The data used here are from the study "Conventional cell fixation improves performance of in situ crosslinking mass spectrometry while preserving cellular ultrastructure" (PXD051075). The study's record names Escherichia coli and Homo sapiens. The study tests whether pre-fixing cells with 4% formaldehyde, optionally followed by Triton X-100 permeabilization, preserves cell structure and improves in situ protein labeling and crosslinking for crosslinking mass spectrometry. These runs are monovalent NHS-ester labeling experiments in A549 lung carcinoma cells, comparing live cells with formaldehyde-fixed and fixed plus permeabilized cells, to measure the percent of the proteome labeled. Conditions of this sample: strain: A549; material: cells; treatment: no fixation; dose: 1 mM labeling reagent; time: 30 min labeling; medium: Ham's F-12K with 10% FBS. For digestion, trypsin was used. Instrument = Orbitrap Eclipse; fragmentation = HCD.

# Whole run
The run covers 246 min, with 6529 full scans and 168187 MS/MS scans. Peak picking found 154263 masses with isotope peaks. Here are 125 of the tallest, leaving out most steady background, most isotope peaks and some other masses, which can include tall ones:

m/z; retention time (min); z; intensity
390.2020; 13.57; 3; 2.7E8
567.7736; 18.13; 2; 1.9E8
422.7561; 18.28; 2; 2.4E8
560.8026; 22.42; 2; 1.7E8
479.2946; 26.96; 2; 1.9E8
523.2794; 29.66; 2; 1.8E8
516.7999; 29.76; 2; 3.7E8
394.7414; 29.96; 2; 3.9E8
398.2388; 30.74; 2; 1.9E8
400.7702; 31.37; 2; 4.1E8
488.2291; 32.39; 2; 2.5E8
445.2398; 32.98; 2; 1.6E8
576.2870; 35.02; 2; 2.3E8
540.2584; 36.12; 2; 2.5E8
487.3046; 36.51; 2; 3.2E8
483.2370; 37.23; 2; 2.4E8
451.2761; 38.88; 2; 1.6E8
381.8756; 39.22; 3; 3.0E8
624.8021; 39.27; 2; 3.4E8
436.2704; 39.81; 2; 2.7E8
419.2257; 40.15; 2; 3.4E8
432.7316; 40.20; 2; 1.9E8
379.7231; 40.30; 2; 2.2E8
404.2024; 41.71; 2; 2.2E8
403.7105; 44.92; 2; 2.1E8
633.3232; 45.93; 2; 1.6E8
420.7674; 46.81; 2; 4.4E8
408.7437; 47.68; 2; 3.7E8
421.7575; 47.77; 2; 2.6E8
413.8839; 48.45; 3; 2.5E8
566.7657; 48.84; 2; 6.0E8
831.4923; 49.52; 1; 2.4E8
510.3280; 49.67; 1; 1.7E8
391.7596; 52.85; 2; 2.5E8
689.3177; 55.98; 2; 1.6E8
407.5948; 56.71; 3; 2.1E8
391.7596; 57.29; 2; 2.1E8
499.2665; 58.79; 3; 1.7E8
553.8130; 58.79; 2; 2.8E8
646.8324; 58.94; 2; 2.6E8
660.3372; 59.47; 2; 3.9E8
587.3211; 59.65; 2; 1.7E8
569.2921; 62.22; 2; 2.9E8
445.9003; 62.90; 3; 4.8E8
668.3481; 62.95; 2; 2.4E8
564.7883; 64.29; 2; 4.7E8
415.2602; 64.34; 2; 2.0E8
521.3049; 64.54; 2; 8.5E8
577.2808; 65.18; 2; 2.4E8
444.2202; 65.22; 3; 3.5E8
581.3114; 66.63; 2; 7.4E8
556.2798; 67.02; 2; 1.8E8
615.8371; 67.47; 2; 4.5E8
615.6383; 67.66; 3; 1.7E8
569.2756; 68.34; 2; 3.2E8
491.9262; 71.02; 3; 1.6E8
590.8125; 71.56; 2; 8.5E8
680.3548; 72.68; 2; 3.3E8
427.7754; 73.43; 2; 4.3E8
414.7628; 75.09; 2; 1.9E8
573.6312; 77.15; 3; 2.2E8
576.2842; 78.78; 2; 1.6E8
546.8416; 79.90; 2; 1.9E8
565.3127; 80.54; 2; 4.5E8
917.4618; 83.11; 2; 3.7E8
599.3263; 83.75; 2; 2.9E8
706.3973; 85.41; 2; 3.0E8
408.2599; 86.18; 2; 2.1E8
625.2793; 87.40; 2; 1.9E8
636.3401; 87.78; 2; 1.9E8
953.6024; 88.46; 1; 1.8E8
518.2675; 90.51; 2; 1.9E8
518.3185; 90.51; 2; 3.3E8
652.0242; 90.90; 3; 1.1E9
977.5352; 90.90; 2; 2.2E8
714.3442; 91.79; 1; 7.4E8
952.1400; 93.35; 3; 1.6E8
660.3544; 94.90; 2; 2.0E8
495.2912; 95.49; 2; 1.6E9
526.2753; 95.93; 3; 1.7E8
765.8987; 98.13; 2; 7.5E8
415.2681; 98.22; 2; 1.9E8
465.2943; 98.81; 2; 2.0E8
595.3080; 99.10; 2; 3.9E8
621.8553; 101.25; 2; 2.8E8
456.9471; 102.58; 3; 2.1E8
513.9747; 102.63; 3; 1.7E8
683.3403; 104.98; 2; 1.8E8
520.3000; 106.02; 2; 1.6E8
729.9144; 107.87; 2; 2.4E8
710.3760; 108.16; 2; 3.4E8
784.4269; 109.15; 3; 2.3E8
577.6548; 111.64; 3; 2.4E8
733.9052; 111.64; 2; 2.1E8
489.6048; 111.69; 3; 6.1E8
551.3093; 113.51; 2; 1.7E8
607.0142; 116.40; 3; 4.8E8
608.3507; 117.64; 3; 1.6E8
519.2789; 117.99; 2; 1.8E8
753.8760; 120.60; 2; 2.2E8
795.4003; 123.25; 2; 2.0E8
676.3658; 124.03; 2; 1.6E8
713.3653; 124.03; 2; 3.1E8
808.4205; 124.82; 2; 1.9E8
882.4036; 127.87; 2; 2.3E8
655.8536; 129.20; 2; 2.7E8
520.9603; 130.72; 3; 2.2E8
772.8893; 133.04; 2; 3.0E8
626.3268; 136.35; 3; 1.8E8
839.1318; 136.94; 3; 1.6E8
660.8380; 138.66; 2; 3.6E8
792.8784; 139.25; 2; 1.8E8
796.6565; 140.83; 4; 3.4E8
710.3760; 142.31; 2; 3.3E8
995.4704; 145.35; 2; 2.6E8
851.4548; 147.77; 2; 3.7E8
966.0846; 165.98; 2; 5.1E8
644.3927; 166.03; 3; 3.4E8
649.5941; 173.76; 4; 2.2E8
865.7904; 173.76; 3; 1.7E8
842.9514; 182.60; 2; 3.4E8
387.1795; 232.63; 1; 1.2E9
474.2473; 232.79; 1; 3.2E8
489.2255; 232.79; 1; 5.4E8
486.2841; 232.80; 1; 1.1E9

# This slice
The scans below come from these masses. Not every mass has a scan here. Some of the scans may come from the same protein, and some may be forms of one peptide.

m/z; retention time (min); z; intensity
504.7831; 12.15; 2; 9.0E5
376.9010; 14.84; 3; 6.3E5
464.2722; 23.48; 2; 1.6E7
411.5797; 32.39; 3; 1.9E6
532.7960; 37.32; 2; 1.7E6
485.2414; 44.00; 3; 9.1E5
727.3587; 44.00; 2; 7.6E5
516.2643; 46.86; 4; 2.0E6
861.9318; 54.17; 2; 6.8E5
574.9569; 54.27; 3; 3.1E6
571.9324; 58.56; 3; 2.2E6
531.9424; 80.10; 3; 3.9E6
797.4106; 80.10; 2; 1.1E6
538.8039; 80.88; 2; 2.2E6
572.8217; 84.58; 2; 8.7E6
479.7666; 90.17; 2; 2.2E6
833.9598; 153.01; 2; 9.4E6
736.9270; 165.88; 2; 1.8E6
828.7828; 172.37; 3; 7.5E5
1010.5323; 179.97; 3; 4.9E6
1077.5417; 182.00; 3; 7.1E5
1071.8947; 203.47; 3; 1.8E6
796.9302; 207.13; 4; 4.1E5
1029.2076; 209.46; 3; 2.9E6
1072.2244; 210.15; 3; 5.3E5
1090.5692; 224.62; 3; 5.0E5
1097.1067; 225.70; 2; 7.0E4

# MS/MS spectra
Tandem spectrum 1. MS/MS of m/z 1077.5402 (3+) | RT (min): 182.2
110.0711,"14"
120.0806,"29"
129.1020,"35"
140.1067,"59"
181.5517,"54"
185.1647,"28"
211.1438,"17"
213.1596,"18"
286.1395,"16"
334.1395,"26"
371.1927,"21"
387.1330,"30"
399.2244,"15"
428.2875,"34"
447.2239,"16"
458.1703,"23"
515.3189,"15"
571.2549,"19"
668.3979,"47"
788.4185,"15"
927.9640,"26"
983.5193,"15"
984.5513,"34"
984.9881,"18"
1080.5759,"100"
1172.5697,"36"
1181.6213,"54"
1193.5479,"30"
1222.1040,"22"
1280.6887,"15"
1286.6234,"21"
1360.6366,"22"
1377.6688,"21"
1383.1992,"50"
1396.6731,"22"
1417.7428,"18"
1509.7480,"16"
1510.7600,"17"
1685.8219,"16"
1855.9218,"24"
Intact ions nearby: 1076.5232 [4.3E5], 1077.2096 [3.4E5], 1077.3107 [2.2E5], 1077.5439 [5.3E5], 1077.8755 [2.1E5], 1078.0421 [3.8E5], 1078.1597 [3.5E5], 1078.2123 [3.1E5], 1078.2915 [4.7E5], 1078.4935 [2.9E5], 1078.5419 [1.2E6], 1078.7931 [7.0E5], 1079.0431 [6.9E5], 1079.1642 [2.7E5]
Peak identities:
  428.29 y4
  515.32 y5 +S
  984.55 y9
  1396.67 y12 +C[Carbamidomethyl]DH
  1509.75 y13 +I
  927.96 y16++ +PTF
  1222.10 y21++
  1286.62 y22++ +E
  213.16 b2 +LV
  399.22 b4 +GE
  788.42 b7 +FLE
  1172.57 b20++
  129.10 y1-H2O
  185.16 a2
  286.14 internal VGE
  334.14 internal GEF
  447.22 internal GEFL
  110.07 imm. H
  120.08 imm. F
  1510.76 y13 M+1
Possible sequences:
1. LVGEFLEVTC[Carbamidomethyl]IN[Deamidated]PTFIC[Carbamidomethyl]DHPQIMSPLAK (confidence 0.50)
2. LVGEFLEVTC[Carbamidomethyl]INPTFIC[Carbamidomethyl]DHPQIMSPLAK with an M+1 precursor (confidence 0.15)
3. another sequence or form (confidence 0.35)
Either deamidation, or the instrument picked a heavier isotope.

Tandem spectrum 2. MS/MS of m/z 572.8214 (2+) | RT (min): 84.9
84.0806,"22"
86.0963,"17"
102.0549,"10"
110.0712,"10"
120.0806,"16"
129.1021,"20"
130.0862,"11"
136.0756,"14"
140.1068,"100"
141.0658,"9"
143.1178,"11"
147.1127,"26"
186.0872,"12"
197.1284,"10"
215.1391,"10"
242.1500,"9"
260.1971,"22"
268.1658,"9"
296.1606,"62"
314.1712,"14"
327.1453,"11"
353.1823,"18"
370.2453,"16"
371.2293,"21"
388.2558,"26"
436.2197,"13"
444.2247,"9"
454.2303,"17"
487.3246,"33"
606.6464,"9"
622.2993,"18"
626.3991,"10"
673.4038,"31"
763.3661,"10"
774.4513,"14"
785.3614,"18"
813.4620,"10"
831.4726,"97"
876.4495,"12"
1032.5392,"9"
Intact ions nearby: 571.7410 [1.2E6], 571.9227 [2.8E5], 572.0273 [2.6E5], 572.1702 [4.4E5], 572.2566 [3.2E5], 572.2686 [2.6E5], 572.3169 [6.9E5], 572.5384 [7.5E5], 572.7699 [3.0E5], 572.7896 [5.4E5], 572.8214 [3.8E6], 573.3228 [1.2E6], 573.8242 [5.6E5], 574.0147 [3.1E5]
Peak identities:
  147.11 y1 +K
  260.20 y2 +L
  388.26 y3 +Q
  487.32 y4 +V
  673.40 y5 +W
  774.45 y6 +T
  831.47 y7 +G
  314.17 b2 +EK[Propionyl]
  129.10 y1-H2O
  130.09 y1-NH3
  370.25 y3-H2O
  371.23 y3-NH3
  813.46 y7-H2O
  296.16 b2-H2O
  353.18 b3-H2O
  454.23 b4-H2O
  102.05 a1
  242.15 internal K[Propionyl]G
  444.22 internal GTWV
  84.08 imm. K-NH3
  86.10 imm. L/I
Possible sequences:
1. EK[Propionyl]GTWVQLK (confidence 0.90)

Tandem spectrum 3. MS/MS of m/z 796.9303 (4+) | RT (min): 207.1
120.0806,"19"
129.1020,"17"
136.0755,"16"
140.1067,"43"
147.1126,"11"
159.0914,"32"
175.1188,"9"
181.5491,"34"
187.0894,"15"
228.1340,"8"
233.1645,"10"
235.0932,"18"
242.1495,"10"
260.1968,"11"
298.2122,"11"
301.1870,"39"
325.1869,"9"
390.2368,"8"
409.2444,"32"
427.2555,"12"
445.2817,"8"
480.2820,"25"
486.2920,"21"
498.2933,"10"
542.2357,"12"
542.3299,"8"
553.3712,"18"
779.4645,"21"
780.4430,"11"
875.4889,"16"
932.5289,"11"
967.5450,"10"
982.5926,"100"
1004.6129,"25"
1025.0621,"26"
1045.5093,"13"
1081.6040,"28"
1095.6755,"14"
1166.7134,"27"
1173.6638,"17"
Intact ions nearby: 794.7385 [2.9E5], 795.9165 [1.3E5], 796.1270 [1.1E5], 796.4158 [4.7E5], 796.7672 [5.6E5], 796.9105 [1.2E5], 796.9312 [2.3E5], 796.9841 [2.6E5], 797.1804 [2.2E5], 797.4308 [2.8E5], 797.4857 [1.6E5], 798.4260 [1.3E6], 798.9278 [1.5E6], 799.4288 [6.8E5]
Peak identities:
  147.11 y1 +K
  260.20 y2 +I
  486.29 y4 +PE
  779.46 y7 +PPV
  390.24 y7++
  1004.61 y9 +PK
  875.49 y15++
  967.55 y17++ +AL
  1025.06 y18++ +D
  1081.60 y19++ +L
  1173.66 y20++ +K[Propionyl]
  129.10 y1-H2O
  445.28 y8-H2O++
  235.09 a2
  120.08 imm. F
Possible sequences:
1. MMDSLFLK[Propionyl]LDALSNFHFIPKPPVPEIK with an M+1 precursor (confidence 0.40)
2. another sequence or form (confidence 0.60)

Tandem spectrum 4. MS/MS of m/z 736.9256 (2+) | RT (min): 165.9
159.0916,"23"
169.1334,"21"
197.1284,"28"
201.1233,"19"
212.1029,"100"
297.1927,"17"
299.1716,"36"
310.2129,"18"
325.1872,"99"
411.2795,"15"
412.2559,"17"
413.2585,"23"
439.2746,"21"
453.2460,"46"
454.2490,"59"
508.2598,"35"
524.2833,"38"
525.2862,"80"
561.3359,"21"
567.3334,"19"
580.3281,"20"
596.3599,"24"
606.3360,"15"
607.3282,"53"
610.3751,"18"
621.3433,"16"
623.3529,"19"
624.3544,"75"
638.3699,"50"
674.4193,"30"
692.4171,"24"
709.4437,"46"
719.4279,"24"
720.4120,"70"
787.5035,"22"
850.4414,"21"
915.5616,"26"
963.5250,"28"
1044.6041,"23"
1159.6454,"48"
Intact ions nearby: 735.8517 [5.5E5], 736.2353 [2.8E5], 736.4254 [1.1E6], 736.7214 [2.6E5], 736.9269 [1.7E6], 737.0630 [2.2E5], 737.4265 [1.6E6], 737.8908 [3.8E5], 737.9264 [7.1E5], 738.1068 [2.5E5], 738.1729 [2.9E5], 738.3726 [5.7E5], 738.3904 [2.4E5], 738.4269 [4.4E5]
Peak identities:
  561.34 y5
  674.42 y6 +L
  1159.65 y10
  580.33 y10++
  201.12 b2 +LS
Possible sequences:
1. LSLDDRVLSSLVR (confidence 0.90)

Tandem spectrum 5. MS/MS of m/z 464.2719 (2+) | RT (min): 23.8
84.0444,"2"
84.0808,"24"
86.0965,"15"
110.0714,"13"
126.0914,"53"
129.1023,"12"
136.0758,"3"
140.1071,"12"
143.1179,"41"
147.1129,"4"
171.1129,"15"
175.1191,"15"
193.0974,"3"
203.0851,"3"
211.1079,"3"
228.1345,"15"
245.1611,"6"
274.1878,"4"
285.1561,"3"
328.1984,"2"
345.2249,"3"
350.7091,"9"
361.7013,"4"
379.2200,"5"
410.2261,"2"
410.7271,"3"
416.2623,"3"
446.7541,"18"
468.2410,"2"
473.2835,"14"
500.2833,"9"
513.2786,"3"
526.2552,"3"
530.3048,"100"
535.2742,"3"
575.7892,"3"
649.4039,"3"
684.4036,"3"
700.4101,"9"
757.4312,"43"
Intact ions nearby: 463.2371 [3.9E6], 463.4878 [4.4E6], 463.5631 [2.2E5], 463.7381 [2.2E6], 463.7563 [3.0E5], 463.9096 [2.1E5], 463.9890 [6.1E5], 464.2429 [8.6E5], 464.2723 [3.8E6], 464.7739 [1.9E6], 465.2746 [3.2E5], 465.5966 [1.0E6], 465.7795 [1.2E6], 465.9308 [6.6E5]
Peak identities:
  175.12 y1 +R
  473.28 y3 +K[Propionyl]N
  530.30 y4 +G
  757.43 y6 +VQ
  379.22 y6++
  171.11 b2 +IG
  513.28 y4-NH3
  143.12 a2
  228.13 internal VQ
  285.16 internal GVQ
  84.04 imm. Q-NH3
  86.10 imm. L/I
Possible sequences:
1. IGVQGK[Propionyl]NR (confidence 0.65)
2. another sequence or form (confidence 0.35)

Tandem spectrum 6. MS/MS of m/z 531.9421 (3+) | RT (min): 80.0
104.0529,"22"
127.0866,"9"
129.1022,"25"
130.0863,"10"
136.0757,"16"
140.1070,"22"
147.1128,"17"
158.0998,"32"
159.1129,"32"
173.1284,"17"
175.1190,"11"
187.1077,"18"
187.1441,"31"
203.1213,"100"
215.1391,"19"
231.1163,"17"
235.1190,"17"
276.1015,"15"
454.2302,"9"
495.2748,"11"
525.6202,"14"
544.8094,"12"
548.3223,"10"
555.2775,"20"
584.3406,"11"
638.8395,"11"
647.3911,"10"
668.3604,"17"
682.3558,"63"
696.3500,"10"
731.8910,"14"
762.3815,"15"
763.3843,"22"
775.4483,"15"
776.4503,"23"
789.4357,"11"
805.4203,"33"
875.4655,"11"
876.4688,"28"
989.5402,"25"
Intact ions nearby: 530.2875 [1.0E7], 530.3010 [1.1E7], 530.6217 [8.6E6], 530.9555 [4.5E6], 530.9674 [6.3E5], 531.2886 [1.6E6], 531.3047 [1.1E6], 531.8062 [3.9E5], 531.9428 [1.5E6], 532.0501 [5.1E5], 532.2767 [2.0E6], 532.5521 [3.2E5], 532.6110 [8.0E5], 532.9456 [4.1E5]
Peak identities:
  147.11 y1 +K
  454.23 y4 +GSY
  555.28 y5 +T
  668.36 y6 +I
  805.42 y7 +H
  989.54 y8 +K[Propionyl]
  495.27 y8++
  544.81 y9++ +V
  638.84 y11++ +GM
  682.36 y12++ +S
  731.89 y13++ +V
  231.12 b2 +MV
  129.10 y1-H2O
  130.09 y1-NH3
  203.12 a2
  159.11 internal VS-CO
  187.11 internal VS
  187.14 internal IT-CO
  215.14 internal IT
  276.10 internal SGM
  104.05 imm. M
  136.08 imm. Y
Possible sequences:
1. MVSGMVK[Propionyl]HITGSYK (confidence 0.90)

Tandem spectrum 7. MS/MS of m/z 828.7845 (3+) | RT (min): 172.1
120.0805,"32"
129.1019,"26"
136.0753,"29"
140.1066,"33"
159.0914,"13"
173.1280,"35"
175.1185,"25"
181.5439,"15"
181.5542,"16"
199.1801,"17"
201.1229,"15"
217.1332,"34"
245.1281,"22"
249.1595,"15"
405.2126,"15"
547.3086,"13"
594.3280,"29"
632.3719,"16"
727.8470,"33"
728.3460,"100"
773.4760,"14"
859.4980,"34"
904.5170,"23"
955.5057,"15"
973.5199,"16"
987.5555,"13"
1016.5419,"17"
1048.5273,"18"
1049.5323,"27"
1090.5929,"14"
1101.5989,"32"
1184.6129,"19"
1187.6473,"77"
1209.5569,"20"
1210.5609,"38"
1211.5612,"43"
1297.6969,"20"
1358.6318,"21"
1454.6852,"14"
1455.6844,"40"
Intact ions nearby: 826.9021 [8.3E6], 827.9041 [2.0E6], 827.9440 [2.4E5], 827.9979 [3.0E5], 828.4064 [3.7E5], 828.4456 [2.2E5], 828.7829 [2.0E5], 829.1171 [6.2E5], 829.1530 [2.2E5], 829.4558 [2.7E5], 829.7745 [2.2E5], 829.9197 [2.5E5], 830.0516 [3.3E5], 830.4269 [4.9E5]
Peak identities:
  547.31 y5
  773.48 y7 +LI
  904.52 y8 +M
  1090.59 y9 +W
  1187.65 y10 +P
  594.33 y10++
  955.51 b9
  1184.61 b11 +TQ
  1297.70 b12 +L
  129.10 y1-H2O
  159.09 imm. W
Possible sequences:
1. KLGPVTETETQLPWMLIGETLK (confidence 0.90)

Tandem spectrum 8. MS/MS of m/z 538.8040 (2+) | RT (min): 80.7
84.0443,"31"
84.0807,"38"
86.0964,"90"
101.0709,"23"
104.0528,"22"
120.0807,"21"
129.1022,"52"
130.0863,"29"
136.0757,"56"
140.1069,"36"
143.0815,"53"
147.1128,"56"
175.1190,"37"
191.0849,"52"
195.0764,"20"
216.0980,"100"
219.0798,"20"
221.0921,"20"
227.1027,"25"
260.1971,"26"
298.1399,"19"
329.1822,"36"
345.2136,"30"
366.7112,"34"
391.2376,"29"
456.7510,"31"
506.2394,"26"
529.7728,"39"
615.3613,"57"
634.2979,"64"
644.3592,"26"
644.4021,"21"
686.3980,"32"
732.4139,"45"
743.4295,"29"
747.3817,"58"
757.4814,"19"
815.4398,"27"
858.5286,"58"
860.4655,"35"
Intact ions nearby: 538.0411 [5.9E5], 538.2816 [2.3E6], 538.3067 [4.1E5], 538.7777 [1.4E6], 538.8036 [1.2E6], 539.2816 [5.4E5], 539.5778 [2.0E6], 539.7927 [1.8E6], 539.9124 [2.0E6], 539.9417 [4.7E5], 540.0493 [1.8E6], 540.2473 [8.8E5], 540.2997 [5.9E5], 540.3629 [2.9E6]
Peak identities:
  147.11 y1 +K
  260.20 y2 +I
  644.40 y5 +K[Propionyl]EA
  757.48 y6 +L
  858.53 y7 +T
  219.08 b2 +SM
  129.10 y1-H2O
  130.09 y1-NH3
  456.75 b8-H2O++
  191.08 a2
  84.04 imm. E-H2O
  84.08 imm. K-NH3
  86.10 imm. L/I
  104.05 imm. M
Possible sequences:
1. SMTLK[Propionyl]EAIK (confidence 0.90)

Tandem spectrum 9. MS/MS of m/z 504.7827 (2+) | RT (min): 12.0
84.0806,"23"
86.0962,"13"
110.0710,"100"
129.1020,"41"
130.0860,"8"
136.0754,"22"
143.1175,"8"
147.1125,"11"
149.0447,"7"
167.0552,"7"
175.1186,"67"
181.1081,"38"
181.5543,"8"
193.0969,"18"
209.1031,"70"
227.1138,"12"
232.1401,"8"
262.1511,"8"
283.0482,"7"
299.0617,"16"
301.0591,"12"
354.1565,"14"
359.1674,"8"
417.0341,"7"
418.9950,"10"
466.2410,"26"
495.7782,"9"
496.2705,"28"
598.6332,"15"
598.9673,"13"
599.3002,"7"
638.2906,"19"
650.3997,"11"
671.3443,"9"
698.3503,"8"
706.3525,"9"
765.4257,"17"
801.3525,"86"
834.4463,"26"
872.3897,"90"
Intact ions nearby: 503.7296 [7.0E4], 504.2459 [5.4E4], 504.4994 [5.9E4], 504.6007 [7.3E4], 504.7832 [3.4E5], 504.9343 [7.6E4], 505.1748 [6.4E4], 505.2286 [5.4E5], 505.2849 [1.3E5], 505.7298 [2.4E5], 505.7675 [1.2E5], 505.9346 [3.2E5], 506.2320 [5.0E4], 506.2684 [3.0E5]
Peak identities:
  175.12 y1 +R
  650.40 y5
  765.43 y6 +D
  359.17 b3 +SRD
  706.35 b6 +SFL
  834.45 b7 +K
  227.11 b2-NH3
  495.78 precursor-H2O++
  496.27 precursor-NH3++
  84.08 imm. K-NH3
  86.10 imm. L/I
Possible sequences:
1. SRDSFLKR (confidence 0.99)
Further peaks fit a co-eluting peptide: HAYGDQYR, 2+, precursor 505.23. Ions: b2 209.10, y3 466.24, y5 638.29, y6 801.35, y7 872.39

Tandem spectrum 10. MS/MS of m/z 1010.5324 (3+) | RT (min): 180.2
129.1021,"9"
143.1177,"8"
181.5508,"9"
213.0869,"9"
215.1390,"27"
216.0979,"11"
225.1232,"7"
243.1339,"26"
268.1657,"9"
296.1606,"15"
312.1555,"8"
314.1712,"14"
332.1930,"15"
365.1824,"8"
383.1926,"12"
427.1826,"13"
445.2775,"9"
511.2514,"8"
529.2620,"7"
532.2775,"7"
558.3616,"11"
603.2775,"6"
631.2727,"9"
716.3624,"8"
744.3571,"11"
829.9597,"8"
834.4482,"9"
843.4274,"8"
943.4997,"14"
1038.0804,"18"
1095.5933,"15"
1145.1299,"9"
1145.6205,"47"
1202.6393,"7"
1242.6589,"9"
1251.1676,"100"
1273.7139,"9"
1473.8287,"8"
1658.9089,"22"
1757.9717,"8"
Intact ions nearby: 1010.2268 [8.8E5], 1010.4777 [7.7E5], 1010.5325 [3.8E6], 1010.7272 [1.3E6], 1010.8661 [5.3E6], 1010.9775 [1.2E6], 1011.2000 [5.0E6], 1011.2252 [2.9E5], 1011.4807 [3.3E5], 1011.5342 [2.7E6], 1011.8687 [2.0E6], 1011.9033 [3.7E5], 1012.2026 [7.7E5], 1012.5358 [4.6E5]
Peak identities:
  332.19 y3 +NAK
  445.28 y4 +I
  558.36 y5 +I
  1145.62 y10
  1273.71 y11 +K
  1473.83 y13 +SL
  1658.91 y16 +GGA
  829.96 y16++
  1757.97 y17 +V
  1038.08 y20++ +GFL
  1095.59 y21++ +D
  1145.13 y22++ +V
  1202.64 y23++ +D
  1251.17 y24++ +P
  243.13 b2 +EL
  314.17 b3 +A
  529.26 b5 +SQ
  129.10 y1-H2O
  1242.66 y24-NH3++
  225.12 b2-H2O
  296.16 b3-H2O
  383.19 b4-H2O
  511.25 b5-H2O
  215.14 a2
  213.09 internal PD
  216.10 internal SQ
  312.16 internal PDV
  427.18 internal PDVD
  631.27 internal PDVDGF
Possible sequences:
1. ELASQPDVDGFLVGGASLKPEFVDIINAK (confidence 0.99)

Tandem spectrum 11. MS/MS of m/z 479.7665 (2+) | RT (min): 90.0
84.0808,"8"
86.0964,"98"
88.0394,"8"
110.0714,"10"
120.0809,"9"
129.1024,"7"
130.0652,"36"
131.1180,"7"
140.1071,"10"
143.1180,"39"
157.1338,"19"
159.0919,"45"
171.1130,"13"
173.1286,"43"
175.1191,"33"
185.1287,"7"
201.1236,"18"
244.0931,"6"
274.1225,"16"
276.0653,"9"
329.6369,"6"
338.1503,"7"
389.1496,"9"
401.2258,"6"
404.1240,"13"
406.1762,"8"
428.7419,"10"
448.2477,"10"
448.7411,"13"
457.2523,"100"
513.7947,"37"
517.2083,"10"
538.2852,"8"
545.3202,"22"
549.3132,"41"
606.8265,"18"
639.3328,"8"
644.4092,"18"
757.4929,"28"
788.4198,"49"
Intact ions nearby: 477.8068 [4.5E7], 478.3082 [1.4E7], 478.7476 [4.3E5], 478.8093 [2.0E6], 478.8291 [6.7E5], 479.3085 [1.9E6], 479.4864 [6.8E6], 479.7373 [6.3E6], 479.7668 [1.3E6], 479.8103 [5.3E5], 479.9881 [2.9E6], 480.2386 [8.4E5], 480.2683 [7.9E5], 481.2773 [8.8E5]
Peak identities:
  175.12 y1 +R
  545.32 y3 +WK[Propionyl]
  788.42 y5 +GW
  171.11 b2 +AV
  143.12 a2
  159.09 imm. W
Possible sequences:
1. AVGWWK[Propionyl]R (confidence 0.85)
2. another sequence or form (confidence 0.15)

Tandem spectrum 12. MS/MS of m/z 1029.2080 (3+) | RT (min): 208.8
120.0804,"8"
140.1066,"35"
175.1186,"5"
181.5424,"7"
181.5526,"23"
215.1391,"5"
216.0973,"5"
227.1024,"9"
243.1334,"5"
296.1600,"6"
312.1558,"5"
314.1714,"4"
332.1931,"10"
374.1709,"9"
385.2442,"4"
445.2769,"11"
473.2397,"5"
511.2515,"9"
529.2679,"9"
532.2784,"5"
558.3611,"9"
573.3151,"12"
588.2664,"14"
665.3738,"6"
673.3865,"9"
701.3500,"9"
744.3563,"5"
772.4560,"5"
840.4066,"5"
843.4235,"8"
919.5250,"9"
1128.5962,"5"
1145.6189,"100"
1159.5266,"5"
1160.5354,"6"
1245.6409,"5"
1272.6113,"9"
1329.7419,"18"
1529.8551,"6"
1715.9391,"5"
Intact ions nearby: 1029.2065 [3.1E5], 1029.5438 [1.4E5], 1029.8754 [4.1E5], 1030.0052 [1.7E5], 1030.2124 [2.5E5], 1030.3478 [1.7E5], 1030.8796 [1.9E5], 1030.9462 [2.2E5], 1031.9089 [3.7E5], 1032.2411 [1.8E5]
Compared with scan 10, the neutral mass is about 56.03 Da heavier. Shared peaks include that scan's b2, b3, y3, y4, y5 and y10. Moved by the same mass: scan 10's y11 to 1329.74, y13 to 1529.86.
Peak identities:
  332.19 y3 +NAK
  445.28 y4 +I
  558.36 y5 +I
  673.39 y6 +D
  772.46 y7 +V
  919.53 y8 +F
  1145.62 y10 +PE
  573.32 y10++
  1329.74 y11 +K[Propionyl]
  665.37 y11++
  1529.86 y13 +SL
  243.13 b2 +EL
  314.17 b3 +A
  840.41 b8
  1159.53 b11 +DGF
  1272.61 b12 +L
  1128.60 y10-NH3
  296.16 b3-H2O
  511.25 b5-H2O
  215.14 a2
  216.10 internal SQ
  227.10 internal PE
  312.16 internal PDV
  374.17 internal PEF
  385.24 internal SLK[Propionyl]
  473.24 internal PEFV
  588.27 internal PEFVD
  701.35 internal PEFVDI
  120.08 imm. F
  1160.54 b11 M+1
Possible sequences:
1. ELASQPDVDGFLVGGASLK[Propionyl]PEFVDIINAK (confidence 0.90)

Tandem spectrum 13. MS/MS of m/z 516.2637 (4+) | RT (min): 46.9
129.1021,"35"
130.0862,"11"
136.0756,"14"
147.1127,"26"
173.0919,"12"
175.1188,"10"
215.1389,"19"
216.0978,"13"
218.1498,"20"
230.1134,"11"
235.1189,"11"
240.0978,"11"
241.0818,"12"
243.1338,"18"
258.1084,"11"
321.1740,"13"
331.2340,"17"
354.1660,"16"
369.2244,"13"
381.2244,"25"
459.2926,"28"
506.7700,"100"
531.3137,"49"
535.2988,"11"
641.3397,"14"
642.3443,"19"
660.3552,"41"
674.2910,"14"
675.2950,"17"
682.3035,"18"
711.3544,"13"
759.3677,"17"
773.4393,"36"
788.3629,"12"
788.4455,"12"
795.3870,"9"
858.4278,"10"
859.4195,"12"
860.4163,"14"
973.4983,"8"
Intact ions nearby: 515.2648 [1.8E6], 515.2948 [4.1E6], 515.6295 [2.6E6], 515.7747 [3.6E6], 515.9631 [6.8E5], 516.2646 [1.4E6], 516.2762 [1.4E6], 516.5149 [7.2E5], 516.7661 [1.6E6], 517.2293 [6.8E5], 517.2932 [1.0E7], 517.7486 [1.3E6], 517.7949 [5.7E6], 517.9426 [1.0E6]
Peak identities:
  147.11 y1 +K
  381.22 y3 +PH
  641.34 y5 +PY
  321.17 y5++
  216.10 b2 +SQ
  711.35 b13++
  129.10 y1-H2O
  130.09 y1-NH3
  136.08 imm. Y
Possible sequences:
1. SQAIHQLKVN[Deamidated]GEDPYPHK (confidence 0.45)
2. another sequence or form (confidence 0.55)

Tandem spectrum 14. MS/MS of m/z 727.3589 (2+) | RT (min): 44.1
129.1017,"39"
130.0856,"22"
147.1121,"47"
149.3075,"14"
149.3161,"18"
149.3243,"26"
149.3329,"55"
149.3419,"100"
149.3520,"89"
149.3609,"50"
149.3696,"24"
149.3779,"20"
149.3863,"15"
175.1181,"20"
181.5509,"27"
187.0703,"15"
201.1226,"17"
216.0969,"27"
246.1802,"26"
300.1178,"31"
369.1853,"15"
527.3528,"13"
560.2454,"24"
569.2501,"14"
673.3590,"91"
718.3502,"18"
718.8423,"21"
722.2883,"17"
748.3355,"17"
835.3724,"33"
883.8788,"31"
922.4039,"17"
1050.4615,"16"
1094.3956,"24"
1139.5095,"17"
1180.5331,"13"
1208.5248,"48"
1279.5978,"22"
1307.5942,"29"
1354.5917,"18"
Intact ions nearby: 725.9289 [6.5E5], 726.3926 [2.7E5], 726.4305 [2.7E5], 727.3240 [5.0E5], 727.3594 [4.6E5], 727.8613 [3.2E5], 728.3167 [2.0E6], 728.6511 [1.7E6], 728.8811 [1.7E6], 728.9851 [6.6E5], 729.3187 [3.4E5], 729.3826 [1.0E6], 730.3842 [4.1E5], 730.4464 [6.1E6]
Peak identities:
  147.11 y1 +K
  246.18 y2 +V
  722.29 b5
  835.37 b6 +I
  922.40 b7 +S
  1050.46 b8 +Q
  569.25 b9++ +S
  1208.52 b10 +A
  1307.59 b11 +V
  129.10 y1-H2O
  130.09 y1-NH3
  1279.60 y11-H2O
  560.25 b9-H2O++
  1180.53 a10
  718.35 precursor-H2O++
  718.84 precursor-NH3++
Possible sequences:
1. RFEEC[Carbamidomethyl]ISQSAVK (confidence 0.99)

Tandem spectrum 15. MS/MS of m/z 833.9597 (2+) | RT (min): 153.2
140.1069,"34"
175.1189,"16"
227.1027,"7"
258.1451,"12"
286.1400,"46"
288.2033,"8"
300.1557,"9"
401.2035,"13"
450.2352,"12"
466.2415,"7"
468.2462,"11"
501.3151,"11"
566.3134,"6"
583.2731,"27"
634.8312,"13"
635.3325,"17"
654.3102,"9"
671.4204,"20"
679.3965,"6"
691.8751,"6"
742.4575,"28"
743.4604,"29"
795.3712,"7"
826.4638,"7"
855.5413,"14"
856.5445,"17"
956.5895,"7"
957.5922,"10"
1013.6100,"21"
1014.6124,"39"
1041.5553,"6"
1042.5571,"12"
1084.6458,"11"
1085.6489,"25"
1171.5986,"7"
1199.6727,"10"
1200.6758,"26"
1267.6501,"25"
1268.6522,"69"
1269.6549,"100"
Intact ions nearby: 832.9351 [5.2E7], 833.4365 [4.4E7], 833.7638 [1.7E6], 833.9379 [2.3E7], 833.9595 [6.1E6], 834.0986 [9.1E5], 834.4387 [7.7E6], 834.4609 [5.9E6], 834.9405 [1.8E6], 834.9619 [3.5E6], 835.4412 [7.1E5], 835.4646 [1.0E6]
Peak identities:
  175.12 y1 +R
  288.20 y2 +L
Possible sequences:
1. WVSRPRGHFSPALR with an M+1 precursor (confidence 0.25)
2. TVK[Propionyl]ELLDGGANPLQR (confidence 0.15)
3. another sequence or form (confidence 0.60)
More than one peptide fits the precursor and some of the fragments.

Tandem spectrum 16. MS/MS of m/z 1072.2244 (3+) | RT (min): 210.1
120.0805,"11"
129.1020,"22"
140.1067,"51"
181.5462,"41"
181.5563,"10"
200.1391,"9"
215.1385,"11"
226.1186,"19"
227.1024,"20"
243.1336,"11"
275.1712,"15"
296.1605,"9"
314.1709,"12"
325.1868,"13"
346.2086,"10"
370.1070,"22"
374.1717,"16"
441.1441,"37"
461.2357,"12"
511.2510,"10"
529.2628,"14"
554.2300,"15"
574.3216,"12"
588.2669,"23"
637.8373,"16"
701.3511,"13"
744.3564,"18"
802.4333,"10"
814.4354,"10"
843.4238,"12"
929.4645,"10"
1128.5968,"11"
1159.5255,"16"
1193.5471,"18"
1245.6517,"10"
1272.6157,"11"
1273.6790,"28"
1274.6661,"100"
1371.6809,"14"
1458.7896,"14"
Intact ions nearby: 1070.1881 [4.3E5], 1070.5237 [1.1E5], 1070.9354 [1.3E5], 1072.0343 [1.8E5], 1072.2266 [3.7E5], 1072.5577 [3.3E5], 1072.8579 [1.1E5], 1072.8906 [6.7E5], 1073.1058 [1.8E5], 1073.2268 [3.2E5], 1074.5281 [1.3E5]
Peak identities:
  275.17 y2 +KQ
  346.21 y3 +A
  1273.68 y11
  1458.79 y12 +K[Carbamidomethyl]
  243.13 b2 +EL
  314.17 b3 +A
  529.26 b5 +SQ
  1159.53 b11
  1272.62 b12 +L
  1371.68 b13 +V
  296.16 b3-H2O
  511.25 b5-H2O
  215.14 a2
  374.17 internal PEF
  588.27 internal PEFVD
  701.35 internal PEFVDI
  120.08 imm. F
Possible sequences:
1. ELASQPDVDGFLVGGASLK[Carbamidomethyl]PEFVDIINAKQ (confidence 0.40)
2. another sequence or form (confidence 0.60)

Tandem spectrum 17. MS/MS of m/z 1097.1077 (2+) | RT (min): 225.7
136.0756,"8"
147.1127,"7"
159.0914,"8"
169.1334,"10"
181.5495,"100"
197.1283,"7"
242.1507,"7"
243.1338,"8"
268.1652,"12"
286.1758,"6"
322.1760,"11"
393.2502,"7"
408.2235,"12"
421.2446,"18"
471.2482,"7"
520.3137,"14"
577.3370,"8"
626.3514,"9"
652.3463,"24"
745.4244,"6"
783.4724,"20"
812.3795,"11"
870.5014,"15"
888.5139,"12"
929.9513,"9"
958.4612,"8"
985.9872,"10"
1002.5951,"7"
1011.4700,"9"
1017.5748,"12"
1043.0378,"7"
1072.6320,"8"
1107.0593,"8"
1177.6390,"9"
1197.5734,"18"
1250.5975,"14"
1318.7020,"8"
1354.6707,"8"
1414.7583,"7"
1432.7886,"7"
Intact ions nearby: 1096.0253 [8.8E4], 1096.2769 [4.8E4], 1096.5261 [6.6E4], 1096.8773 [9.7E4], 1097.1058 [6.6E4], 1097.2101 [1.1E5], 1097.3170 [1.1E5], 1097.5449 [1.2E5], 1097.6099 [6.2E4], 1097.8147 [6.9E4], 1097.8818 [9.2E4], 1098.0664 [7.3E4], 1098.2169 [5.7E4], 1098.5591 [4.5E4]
Peak identities:
  147.11 y1 +K
  783.47 y7
  870.50 y8 +S
  1017.57 y9 +F
  322.18 b3 +[Gln->pyro-Glu]-QIP
  421.24 b4 +V
  520.31 b5 +V
  577.34 b6 +G
  745.42 b8-H2O
  197.13 a2
  393.25 a4
  159.09 imm. W
Possible sequences:
1. [Gln->pyro-Glu]-QIPVVGSVLNWFSPVQALQK (confidence 0.90)
Further peaks fit a co-eluting peptide: AITISSALQAGTVWVNC[Carbamidomethyl]YGVVSAQC[Carbamidomethyl]PFGGFK, 3+, precursor 1096.88. Ions: b3 286.18, y4 408.22, y6 652.35, y7 812.38, y9 1011.47, y11 1197.57

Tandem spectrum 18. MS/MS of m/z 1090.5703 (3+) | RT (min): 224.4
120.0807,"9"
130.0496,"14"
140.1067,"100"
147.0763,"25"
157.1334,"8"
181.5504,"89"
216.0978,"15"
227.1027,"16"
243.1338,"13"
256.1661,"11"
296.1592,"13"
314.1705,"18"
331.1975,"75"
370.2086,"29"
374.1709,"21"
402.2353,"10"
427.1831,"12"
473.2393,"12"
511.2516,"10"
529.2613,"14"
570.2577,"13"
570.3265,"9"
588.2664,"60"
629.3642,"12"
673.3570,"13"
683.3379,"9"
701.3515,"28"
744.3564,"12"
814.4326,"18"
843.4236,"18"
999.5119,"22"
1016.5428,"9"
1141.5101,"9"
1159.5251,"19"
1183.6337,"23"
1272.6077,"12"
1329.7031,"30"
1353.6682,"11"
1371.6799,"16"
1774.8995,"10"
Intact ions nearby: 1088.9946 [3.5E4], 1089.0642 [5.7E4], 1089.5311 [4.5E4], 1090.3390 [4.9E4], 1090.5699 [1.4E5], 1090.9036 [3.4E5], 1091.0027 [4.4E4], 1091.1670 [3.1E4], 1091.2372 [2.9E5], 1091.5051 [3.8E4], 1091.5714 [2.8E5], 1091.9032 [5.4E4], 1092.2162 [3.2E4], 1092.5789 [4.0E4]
Peak identities:
  147.08 y1 +Q
  331.20 y2 +K[Propionyl]
  402.24 y3 +A
  629.36 y5 +IN
  1329.70 y11
  243.13 b2 +EL
  314.17 b3 +A
  529.26 b5 +SQ
  1159.53 b11
  1272.61 b12 +L
  1371.68 b13 +V
  130.05 y1-NH3
  296.16 b3-H2O
  511.25 b5-H2O
  1141.51 b11-H2O
  1353.67 b13-H2O
  216.10 internal GAS
  370.21 internal NAK[Propionyl]
  374.17 internal PEF
  427.18 internal PDVD
  473.24 internal PEFV
  588.27 internal PEFVD
  701.35 internal PEFVDI
  120.08 imm. F
Possible sequences:
1. ELASQPDVDGFLVGGASLK[Propionyl]PEFVDIINAK[Propionyl]Q (confidence 0.35)
2. another sequence or form (confidence 0.65)

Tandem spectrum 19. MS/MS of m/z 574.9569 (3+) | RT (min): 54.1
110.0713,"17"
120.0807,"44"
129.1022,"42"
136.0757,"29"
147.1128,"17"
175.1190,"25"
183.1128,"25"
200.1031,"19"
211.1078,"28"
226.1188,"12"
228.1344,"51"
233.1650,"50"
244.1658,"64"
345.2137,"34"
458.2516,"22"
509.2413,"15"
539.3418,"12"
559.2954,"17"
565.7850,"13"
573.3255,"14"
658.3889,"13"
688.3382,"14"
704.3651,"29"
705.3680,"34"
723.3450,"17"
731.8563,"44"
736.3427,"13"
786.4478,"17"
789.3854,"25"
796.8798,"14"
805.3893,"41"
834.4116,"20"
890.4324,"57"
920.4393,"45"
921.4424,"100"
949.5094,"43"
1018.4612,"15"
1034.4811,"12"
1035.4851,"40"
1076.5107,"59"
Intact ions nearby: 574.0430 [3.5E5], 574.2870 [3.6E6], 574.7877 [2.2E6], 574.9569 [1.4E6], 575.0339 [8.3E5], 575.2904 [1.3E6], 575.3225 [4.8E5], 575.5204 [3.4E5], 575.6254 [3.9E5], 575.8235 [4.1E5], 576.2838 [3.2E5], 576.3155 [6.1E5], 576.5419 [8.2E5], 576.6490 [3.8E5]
Peak identities:
  175.12 y1 +R
  559.30 y4 +QQQ
  688.34 y5 +E
  789.39 y6 +T
  890.43 y7 +T
  1076.51 y8 +W
  731.86 y12++
  805.39 y13++ +F
  723.35 y12-NH3++
  796.88 y13-NH3++
  233.17 a2
  120.08 imm. F
Possible sequences:
1. IFGSNKWTTEQQQR (confidence 0.99)
Further peaks fit a co-eluting peptide: LNSEMDITPK, 2+, precursor 574.29. Ions: y1 147.11, b2 228.13, y2 244.17, y3 345.21, y5 573.33, y6 704.37, y8 920.44, y9 1034.48

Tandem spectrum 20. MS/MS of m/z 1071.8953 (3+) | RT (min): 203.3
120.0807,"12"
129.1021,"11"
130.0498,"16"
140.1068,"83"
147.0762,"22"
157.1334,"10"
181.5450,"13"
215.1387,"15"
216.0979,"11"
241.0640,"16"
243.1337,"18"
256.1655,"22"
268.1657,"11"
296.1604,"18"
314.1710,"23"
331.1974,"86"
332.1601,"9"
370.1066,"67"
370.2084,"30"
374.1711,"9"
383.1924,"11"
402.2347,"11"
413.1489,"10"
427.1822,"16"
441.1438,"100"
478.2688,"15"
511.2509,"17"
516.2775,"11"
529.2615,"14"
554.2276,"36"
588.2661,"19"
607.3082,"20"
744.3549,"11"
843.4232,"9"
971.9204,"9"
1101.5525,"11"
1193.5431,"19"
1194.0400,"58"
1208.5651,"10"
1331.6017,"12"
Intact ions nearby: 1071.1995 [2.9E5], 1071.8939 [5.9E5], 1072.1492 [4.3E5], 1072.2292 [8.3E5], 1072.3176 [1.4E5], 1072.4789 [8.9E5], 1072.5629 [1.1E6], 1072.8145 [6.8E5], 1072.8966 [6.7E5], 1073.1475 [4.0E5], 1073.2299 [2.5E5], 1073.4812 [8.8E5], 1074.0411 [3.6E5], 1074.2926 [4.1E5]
Peak identities:
  147.08 y1 +Q
  331.20 y2 +K[Propionyl]
  402.23 y3 +A
  516.28 y4 +N
  243.13 b2 +EL
  314.17 b3 +A
  529.26 b5 +SQ
  130.05 y1-NH3
  296.16 b3-H2O
  383.19 b4-H2O
  511.25 b5-H2O
  215.14 a2
  216.10 internal GAS
  370.21 internal NAK[Propionyl]
  374.17 internal PEF
  427.18 internal PDVD
  588.27 internal PEFVD
  120.08 imm. F
Possible sequences:
1. ELASQPDVDGFLVGGASLKPEFVDIINAK[Propionyl]Q (confidence 0.40)
2. another sequence or form (confidence 0.60)

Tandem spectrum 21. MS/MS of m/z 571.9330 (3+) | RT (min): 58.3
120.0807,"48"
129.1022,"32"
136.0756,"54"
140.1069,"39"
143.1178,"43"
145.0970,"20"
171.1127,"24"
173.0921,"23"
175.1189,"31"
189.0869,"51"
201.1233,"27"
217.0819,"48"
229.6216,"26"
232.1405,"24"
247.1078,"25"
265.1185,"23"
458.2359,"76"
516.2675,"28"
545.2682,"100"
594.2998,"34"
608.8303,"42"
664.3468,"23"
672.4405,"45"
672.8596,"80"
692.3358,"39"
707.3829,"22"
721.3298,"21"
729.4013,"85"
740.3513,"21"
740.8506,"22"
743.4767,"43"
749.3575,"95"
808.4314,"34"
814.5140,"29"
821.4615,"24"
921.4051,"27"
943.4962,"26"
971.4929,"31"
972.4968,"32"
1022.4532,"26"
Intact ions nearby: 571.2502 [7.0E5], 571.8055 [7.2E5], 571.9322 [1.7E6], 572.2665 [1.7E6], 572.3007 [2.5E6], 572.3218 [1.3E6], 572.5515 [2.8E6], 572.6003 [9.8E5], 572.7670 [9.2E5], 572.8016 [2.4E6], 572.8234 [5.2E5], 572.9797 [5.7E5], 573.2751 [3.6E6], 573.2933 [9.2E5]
Peak identities:
  175.12 y1 +R
  232.14 y2 +G
  458.24 y4 +PE
  229.62 y4++
  545.27 y5 +S
  692.34 y6 +F
  749.36 y13++
  217.08 b2 +SE
  921.41 b8
  1022.45 b9 +T
  740.35 y13-H2O++
  740.85 y13-NH3++
  189.09 a2
  120.08 imm. F
  136.08 imm. Y
Possible sequences:
1. SEYDRGVNTFSPEGR (confidence 0.99)

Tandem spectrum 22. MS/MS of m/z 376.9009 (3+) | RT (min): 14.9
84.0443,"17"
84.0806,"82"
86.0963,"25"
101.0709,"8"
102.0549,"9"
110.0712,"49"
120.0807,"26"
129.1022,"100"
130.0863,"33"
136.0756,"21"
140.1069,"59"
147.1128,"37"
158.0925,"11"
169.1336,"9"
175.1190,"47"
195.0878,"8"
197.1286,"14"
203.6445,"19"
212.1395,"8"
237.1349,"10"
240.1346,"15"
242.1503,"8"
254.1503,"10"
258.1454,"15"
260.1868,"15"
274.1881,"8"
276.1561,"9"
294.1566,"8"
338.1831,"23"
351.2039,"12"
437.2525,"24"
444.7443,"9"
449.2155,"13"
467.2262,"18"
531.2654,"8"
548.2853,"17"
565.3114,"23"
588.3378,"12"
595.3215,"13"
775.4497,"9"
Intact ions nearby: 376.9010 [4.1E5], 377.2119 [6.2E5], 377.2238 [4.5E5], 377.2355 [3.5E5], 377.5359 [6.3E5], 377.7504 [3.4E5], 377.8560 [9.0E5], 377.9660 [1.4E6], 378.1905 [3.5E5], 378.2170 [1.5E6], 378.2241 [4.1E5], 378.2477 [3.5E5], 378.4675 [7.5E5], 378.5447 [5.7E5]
Peak identities:
  175.12 y1 +R
  274.19 y2 +V
  437.25 y3 +Y
  565.31 y4 +Q
  775.45 y6 +PI
  129.10 b2++ +KK
  158.09 y1-NH3
  548.29 y4-NH3
  84.04 imm. Q-NH3
  84.08 imm. K-NH3
  86.10 imm. L/I
  101.07 imm. Q
  136.08 imm. Y
Possible sequences:
1. KKPPIQYVR (confidence 0.99)

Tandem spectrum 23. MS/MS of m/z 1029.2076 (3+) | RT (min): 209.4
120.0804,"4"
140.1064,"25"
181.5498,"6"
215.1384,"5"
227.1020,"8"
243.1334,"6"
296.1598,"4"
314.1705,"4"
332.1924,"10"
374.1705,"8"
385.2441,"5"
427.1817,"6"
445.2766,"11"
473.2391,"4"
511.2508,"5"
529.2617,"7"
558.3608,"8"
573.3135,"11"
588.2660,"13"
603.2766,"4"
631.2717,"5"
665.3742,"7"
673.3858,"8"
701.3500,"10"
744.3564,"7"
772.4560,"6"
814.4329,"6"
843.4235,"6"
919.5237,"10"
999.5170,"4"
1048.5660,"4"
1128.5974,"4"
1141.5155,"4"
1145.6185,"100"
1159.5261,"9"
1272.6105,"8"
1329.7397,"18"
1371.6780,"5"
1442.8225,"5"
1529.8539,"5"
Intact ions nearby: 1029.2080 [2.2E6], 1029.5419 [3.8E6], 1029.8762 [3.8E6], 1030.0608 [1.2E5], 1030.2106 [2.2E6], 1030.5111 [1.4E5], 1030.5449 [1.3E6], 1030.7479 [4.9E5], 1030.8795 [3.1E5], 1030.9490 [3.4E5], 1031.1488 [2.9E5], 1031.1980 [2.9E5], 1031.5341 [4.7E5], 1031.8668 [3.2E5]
Same precursor as scan 12. Recurring here: scan 12's y6, y7, y8, y10, y10++, y11, y11++ and y13.
Peak identities:
  332.19 y3 +NAK
  445.28 y4 +I
  558.36 y5 +I
  673.39 y6 +D
  772.46 y7 +V
  919.52 y8 +F
  1048.57 y9 +E
  1145.62 y10 +P
  573.31 y10++
  1329.74 y11 +K[Propionyl]
  665.37 y11++
  1442.82 y12 +L
  1529.85 y13 +S
  243.13 b2 +EL
  314.17 b3 +A
  529.26 b5 +SQ
  1159.53 b11
  1272.61 b12 +L
  1371.68 b13 +V
  1128.60 y10-NH3
  296.16 b3-H2O
  511.25 b5-H2O
  1141.52 b11-H2O
  215.14 a2
  227.10 internal PE
  374.17 internal PEF
  385.24 internal SLK[Propionyl]
  427.18 internal PDVD
  473.24 internal PEFV
  588.27 internal PEFVD
  631.27 internal PDVDGF
  701.35 internal PEFVDI
  120.08 imm. F
Possible sequences:
1. ELASQPDVDGFLVGGASLK[Propionyl]PEFVDIINAK (confidence 0.90)

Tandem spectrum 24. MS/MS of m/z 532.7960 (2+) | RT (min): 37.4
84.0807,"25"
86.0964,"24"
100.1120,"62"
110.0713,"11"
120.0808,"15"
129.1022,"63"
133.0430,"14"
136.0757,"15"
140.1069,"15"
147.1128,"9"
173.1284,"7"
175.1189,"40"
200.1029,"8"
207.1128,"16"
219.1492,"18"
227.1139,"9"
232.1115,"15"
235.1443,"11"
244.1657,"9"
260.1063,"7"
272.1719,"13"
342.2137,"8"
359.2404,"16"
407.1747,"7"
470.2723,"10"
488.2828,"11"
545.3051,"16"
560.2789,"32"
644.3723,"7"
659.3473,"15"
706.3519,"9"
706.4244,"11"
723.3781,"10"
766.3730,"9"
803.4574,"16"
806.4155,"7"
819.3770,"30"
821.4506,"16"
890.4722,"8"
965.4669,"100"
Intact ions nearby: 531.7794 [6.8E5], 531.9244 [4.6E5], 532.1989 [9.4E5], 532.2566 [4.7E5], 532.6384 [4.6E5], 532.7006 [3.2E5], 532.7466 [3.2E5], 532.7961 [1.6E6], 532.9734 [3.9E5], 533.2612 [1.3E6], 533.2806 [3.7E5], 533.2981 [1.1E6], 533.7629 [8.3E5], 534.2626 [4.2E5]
Compared with scan 9, this peptide measures about 56.03 Da heavier. Recurring here: scan 9's b6 and y1. Moved by the same mass: scan 9's b7 to 890.47, y5 to 706.42, y6 to 821.45.
Peak identities:
  175.12 y1 +R
  359.24 y2 +K[Propionyl]
  706.42 y5 +SFL
  821.45 y6 +D
  706.35 b6
  890.47 b7 +K[Propionyl]
  342.21 y2-NH3
  227.11 b2-NH3
  86.10 imm. L/I
  120.08 imm. F
Possible sequences:
1. SRDSFLK[Propionyl]R (confidence 0.90)

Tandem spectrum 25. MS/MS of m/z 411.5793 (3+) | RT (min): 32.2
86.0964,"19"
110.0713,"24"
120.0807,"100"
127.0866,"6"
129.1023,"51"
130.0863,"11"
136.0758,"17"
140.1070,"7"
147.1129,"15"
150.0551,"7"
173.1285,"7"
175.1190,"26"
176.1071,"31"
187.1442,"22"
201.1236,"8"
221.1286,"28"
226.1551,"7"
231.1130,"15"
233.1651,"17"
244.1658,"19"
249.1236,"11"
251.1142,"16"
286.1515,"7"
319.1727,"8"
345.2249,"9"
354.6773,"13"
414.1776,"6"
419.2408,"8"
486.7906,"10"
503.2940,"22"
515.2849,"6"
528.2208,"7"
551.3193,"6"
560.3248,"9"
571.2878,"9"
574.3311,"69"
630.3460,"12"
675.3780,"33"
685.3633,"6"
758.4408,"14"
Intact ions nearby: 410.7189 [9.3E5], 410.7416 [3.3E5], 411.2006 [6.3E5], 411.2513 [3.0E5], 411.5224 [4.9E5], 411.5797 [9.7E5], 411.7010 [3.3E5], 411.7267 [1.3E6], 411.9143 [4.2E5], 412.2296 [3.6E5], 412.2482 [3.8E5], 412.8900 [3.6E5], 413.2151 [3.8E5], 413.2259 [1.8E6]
Peak identities:
  147.11 y1 +K
  244.17 y2 +P
  630.35 y5 +EEK
  758.44 y6 +K
  486.79 y8++ +TL
  560.32 y9++ +F
  129.10 y1-H2O
  130.09 y1-NH3
  226.16 y2-H2O
  551.32 y9-H2O++
  233.17 a2
  515.28 internal KEEK
  86.10 imm. L/I
  120.08 imm. F
Possible sequences:
1. LFTLKEEKPK (confidence 0.99)

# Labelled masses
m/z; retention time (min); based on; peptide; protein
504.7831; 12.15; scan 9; SRDSFLKR; RPL21
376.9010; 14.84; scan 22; KKPPIQYVR; ZFP91
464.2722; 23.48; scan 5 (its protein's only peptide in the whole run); IGVQGK[Propionyl]NR (uncertain); RPGRIP1, if the peptide is right (rests on one peptide)
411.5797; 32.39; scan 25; LFTLKEEKPK; ARL6IP1
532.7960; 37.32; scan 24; SRDSFLK[Propionyl]R; RPL21
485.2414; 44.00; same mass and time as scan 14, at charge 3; RFEEC[Carbamidomethyl]ISQSAVK; MFN2
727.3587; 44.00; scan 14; RFEEC[Carbamidomethyl]ISQSAVK; MFN2
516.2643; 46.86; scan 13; SQAIHQLKVN[Deamidated]GEDPYPHK (only a guess); KARS1, if the peptide is right
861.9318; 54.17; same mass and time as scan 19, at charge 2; IFGSNKWTTEQQQR; ARL6IP1
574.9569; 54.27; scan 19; IFGSNKWTTEQQQR; ARL6IP1
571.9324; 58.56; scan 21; SEYDRGVNTFSPEGR; PSMA5
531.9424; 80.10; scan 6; MVSGMVK[Propionyl]HITGSYK; KARS1
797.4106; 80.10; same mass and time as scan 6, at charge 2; MVSGMVK[Propionyl]HITGSYK; KARS1
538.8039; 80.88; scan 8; SMTLK[Propionyl]EAIK; PSMA5
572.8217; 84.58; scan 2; EK[Propionyl]GTWVQLK; RPL21
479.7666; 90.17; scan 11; AVGWWK[Propionyl]R; ARL6IP1
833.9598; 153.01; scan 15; WVSRPRGHFSPALR with an M+1 precursor (only a guess); -
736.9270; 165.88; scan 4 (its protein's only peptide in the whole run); LSLDDRVLSSLVR; POP5 (rests on one peptide)
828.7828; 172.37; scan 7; KLGPVTETETQLPWMLIGETLK; UTP20
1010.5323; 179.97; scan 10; ELASQPDVDGFLVGGASLKPEFVDIINAK; TPI1
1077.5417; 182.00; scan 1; LVGEFLEVTC[Carbamidomethyl]IN[Deamidated]PTFIC[Carbamidomethyl]DHPQIMSPLAK (uncertain); KARS1, if the peptide is right
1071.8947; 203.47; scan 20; ELASQPDVDGFLVGGASLKPEFVDIINAK[Propionyl]Q (only a guess); TPI1, if the peptide is right
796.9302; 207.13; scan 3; MMDSLFLK[Propionyl]LDALSNFHFIPKPPVPEIK with an M+1 precursor (only a guess); MPHOSPH10, if the peptide is right
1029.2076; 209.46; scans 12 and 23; ELASQPDVDGFLVGGASLK[Propionyl]PEFVDIINAK; TPI1
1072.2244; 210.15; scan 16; ELASQPDVDGFLVGGASLK[Carbamidomethyl]PEFVDIINAKQ (only a guess); TPI1, if the peptide is right
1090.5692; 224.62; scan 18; ELASQPDVDGFLVGGASLK[Propionyl]PEFVDIINAK[Propionyl]Q (only a guess); TPI1, if the peptide is right
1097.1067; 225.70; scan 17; [Gln->pyro-Glu]-QIPVVGSVLNWFSPVQALQK; PDXDC1

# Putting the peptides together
- Scans 2, 9 and 24: 2 peptides of Large ribosomal subunit protein eL21 (RPL21, P46778). These scans cover residues 101-108 and 121-129 of its 160 residues.
- Scans 8 and 21: 2 peptides of Proteasome subunit alpha type-5 (PSMA5, P28066). These scans cover residues 6-20 and 188-196 of its 241 residues.
- Scans 11, 19 and 25: 3 peptides of ADP-ribosylation factor-like protein 6-interacting protein 1 (ARL6IP1, Q15041). These scans cover residues 91-104 and 119-135 of its 203 residues.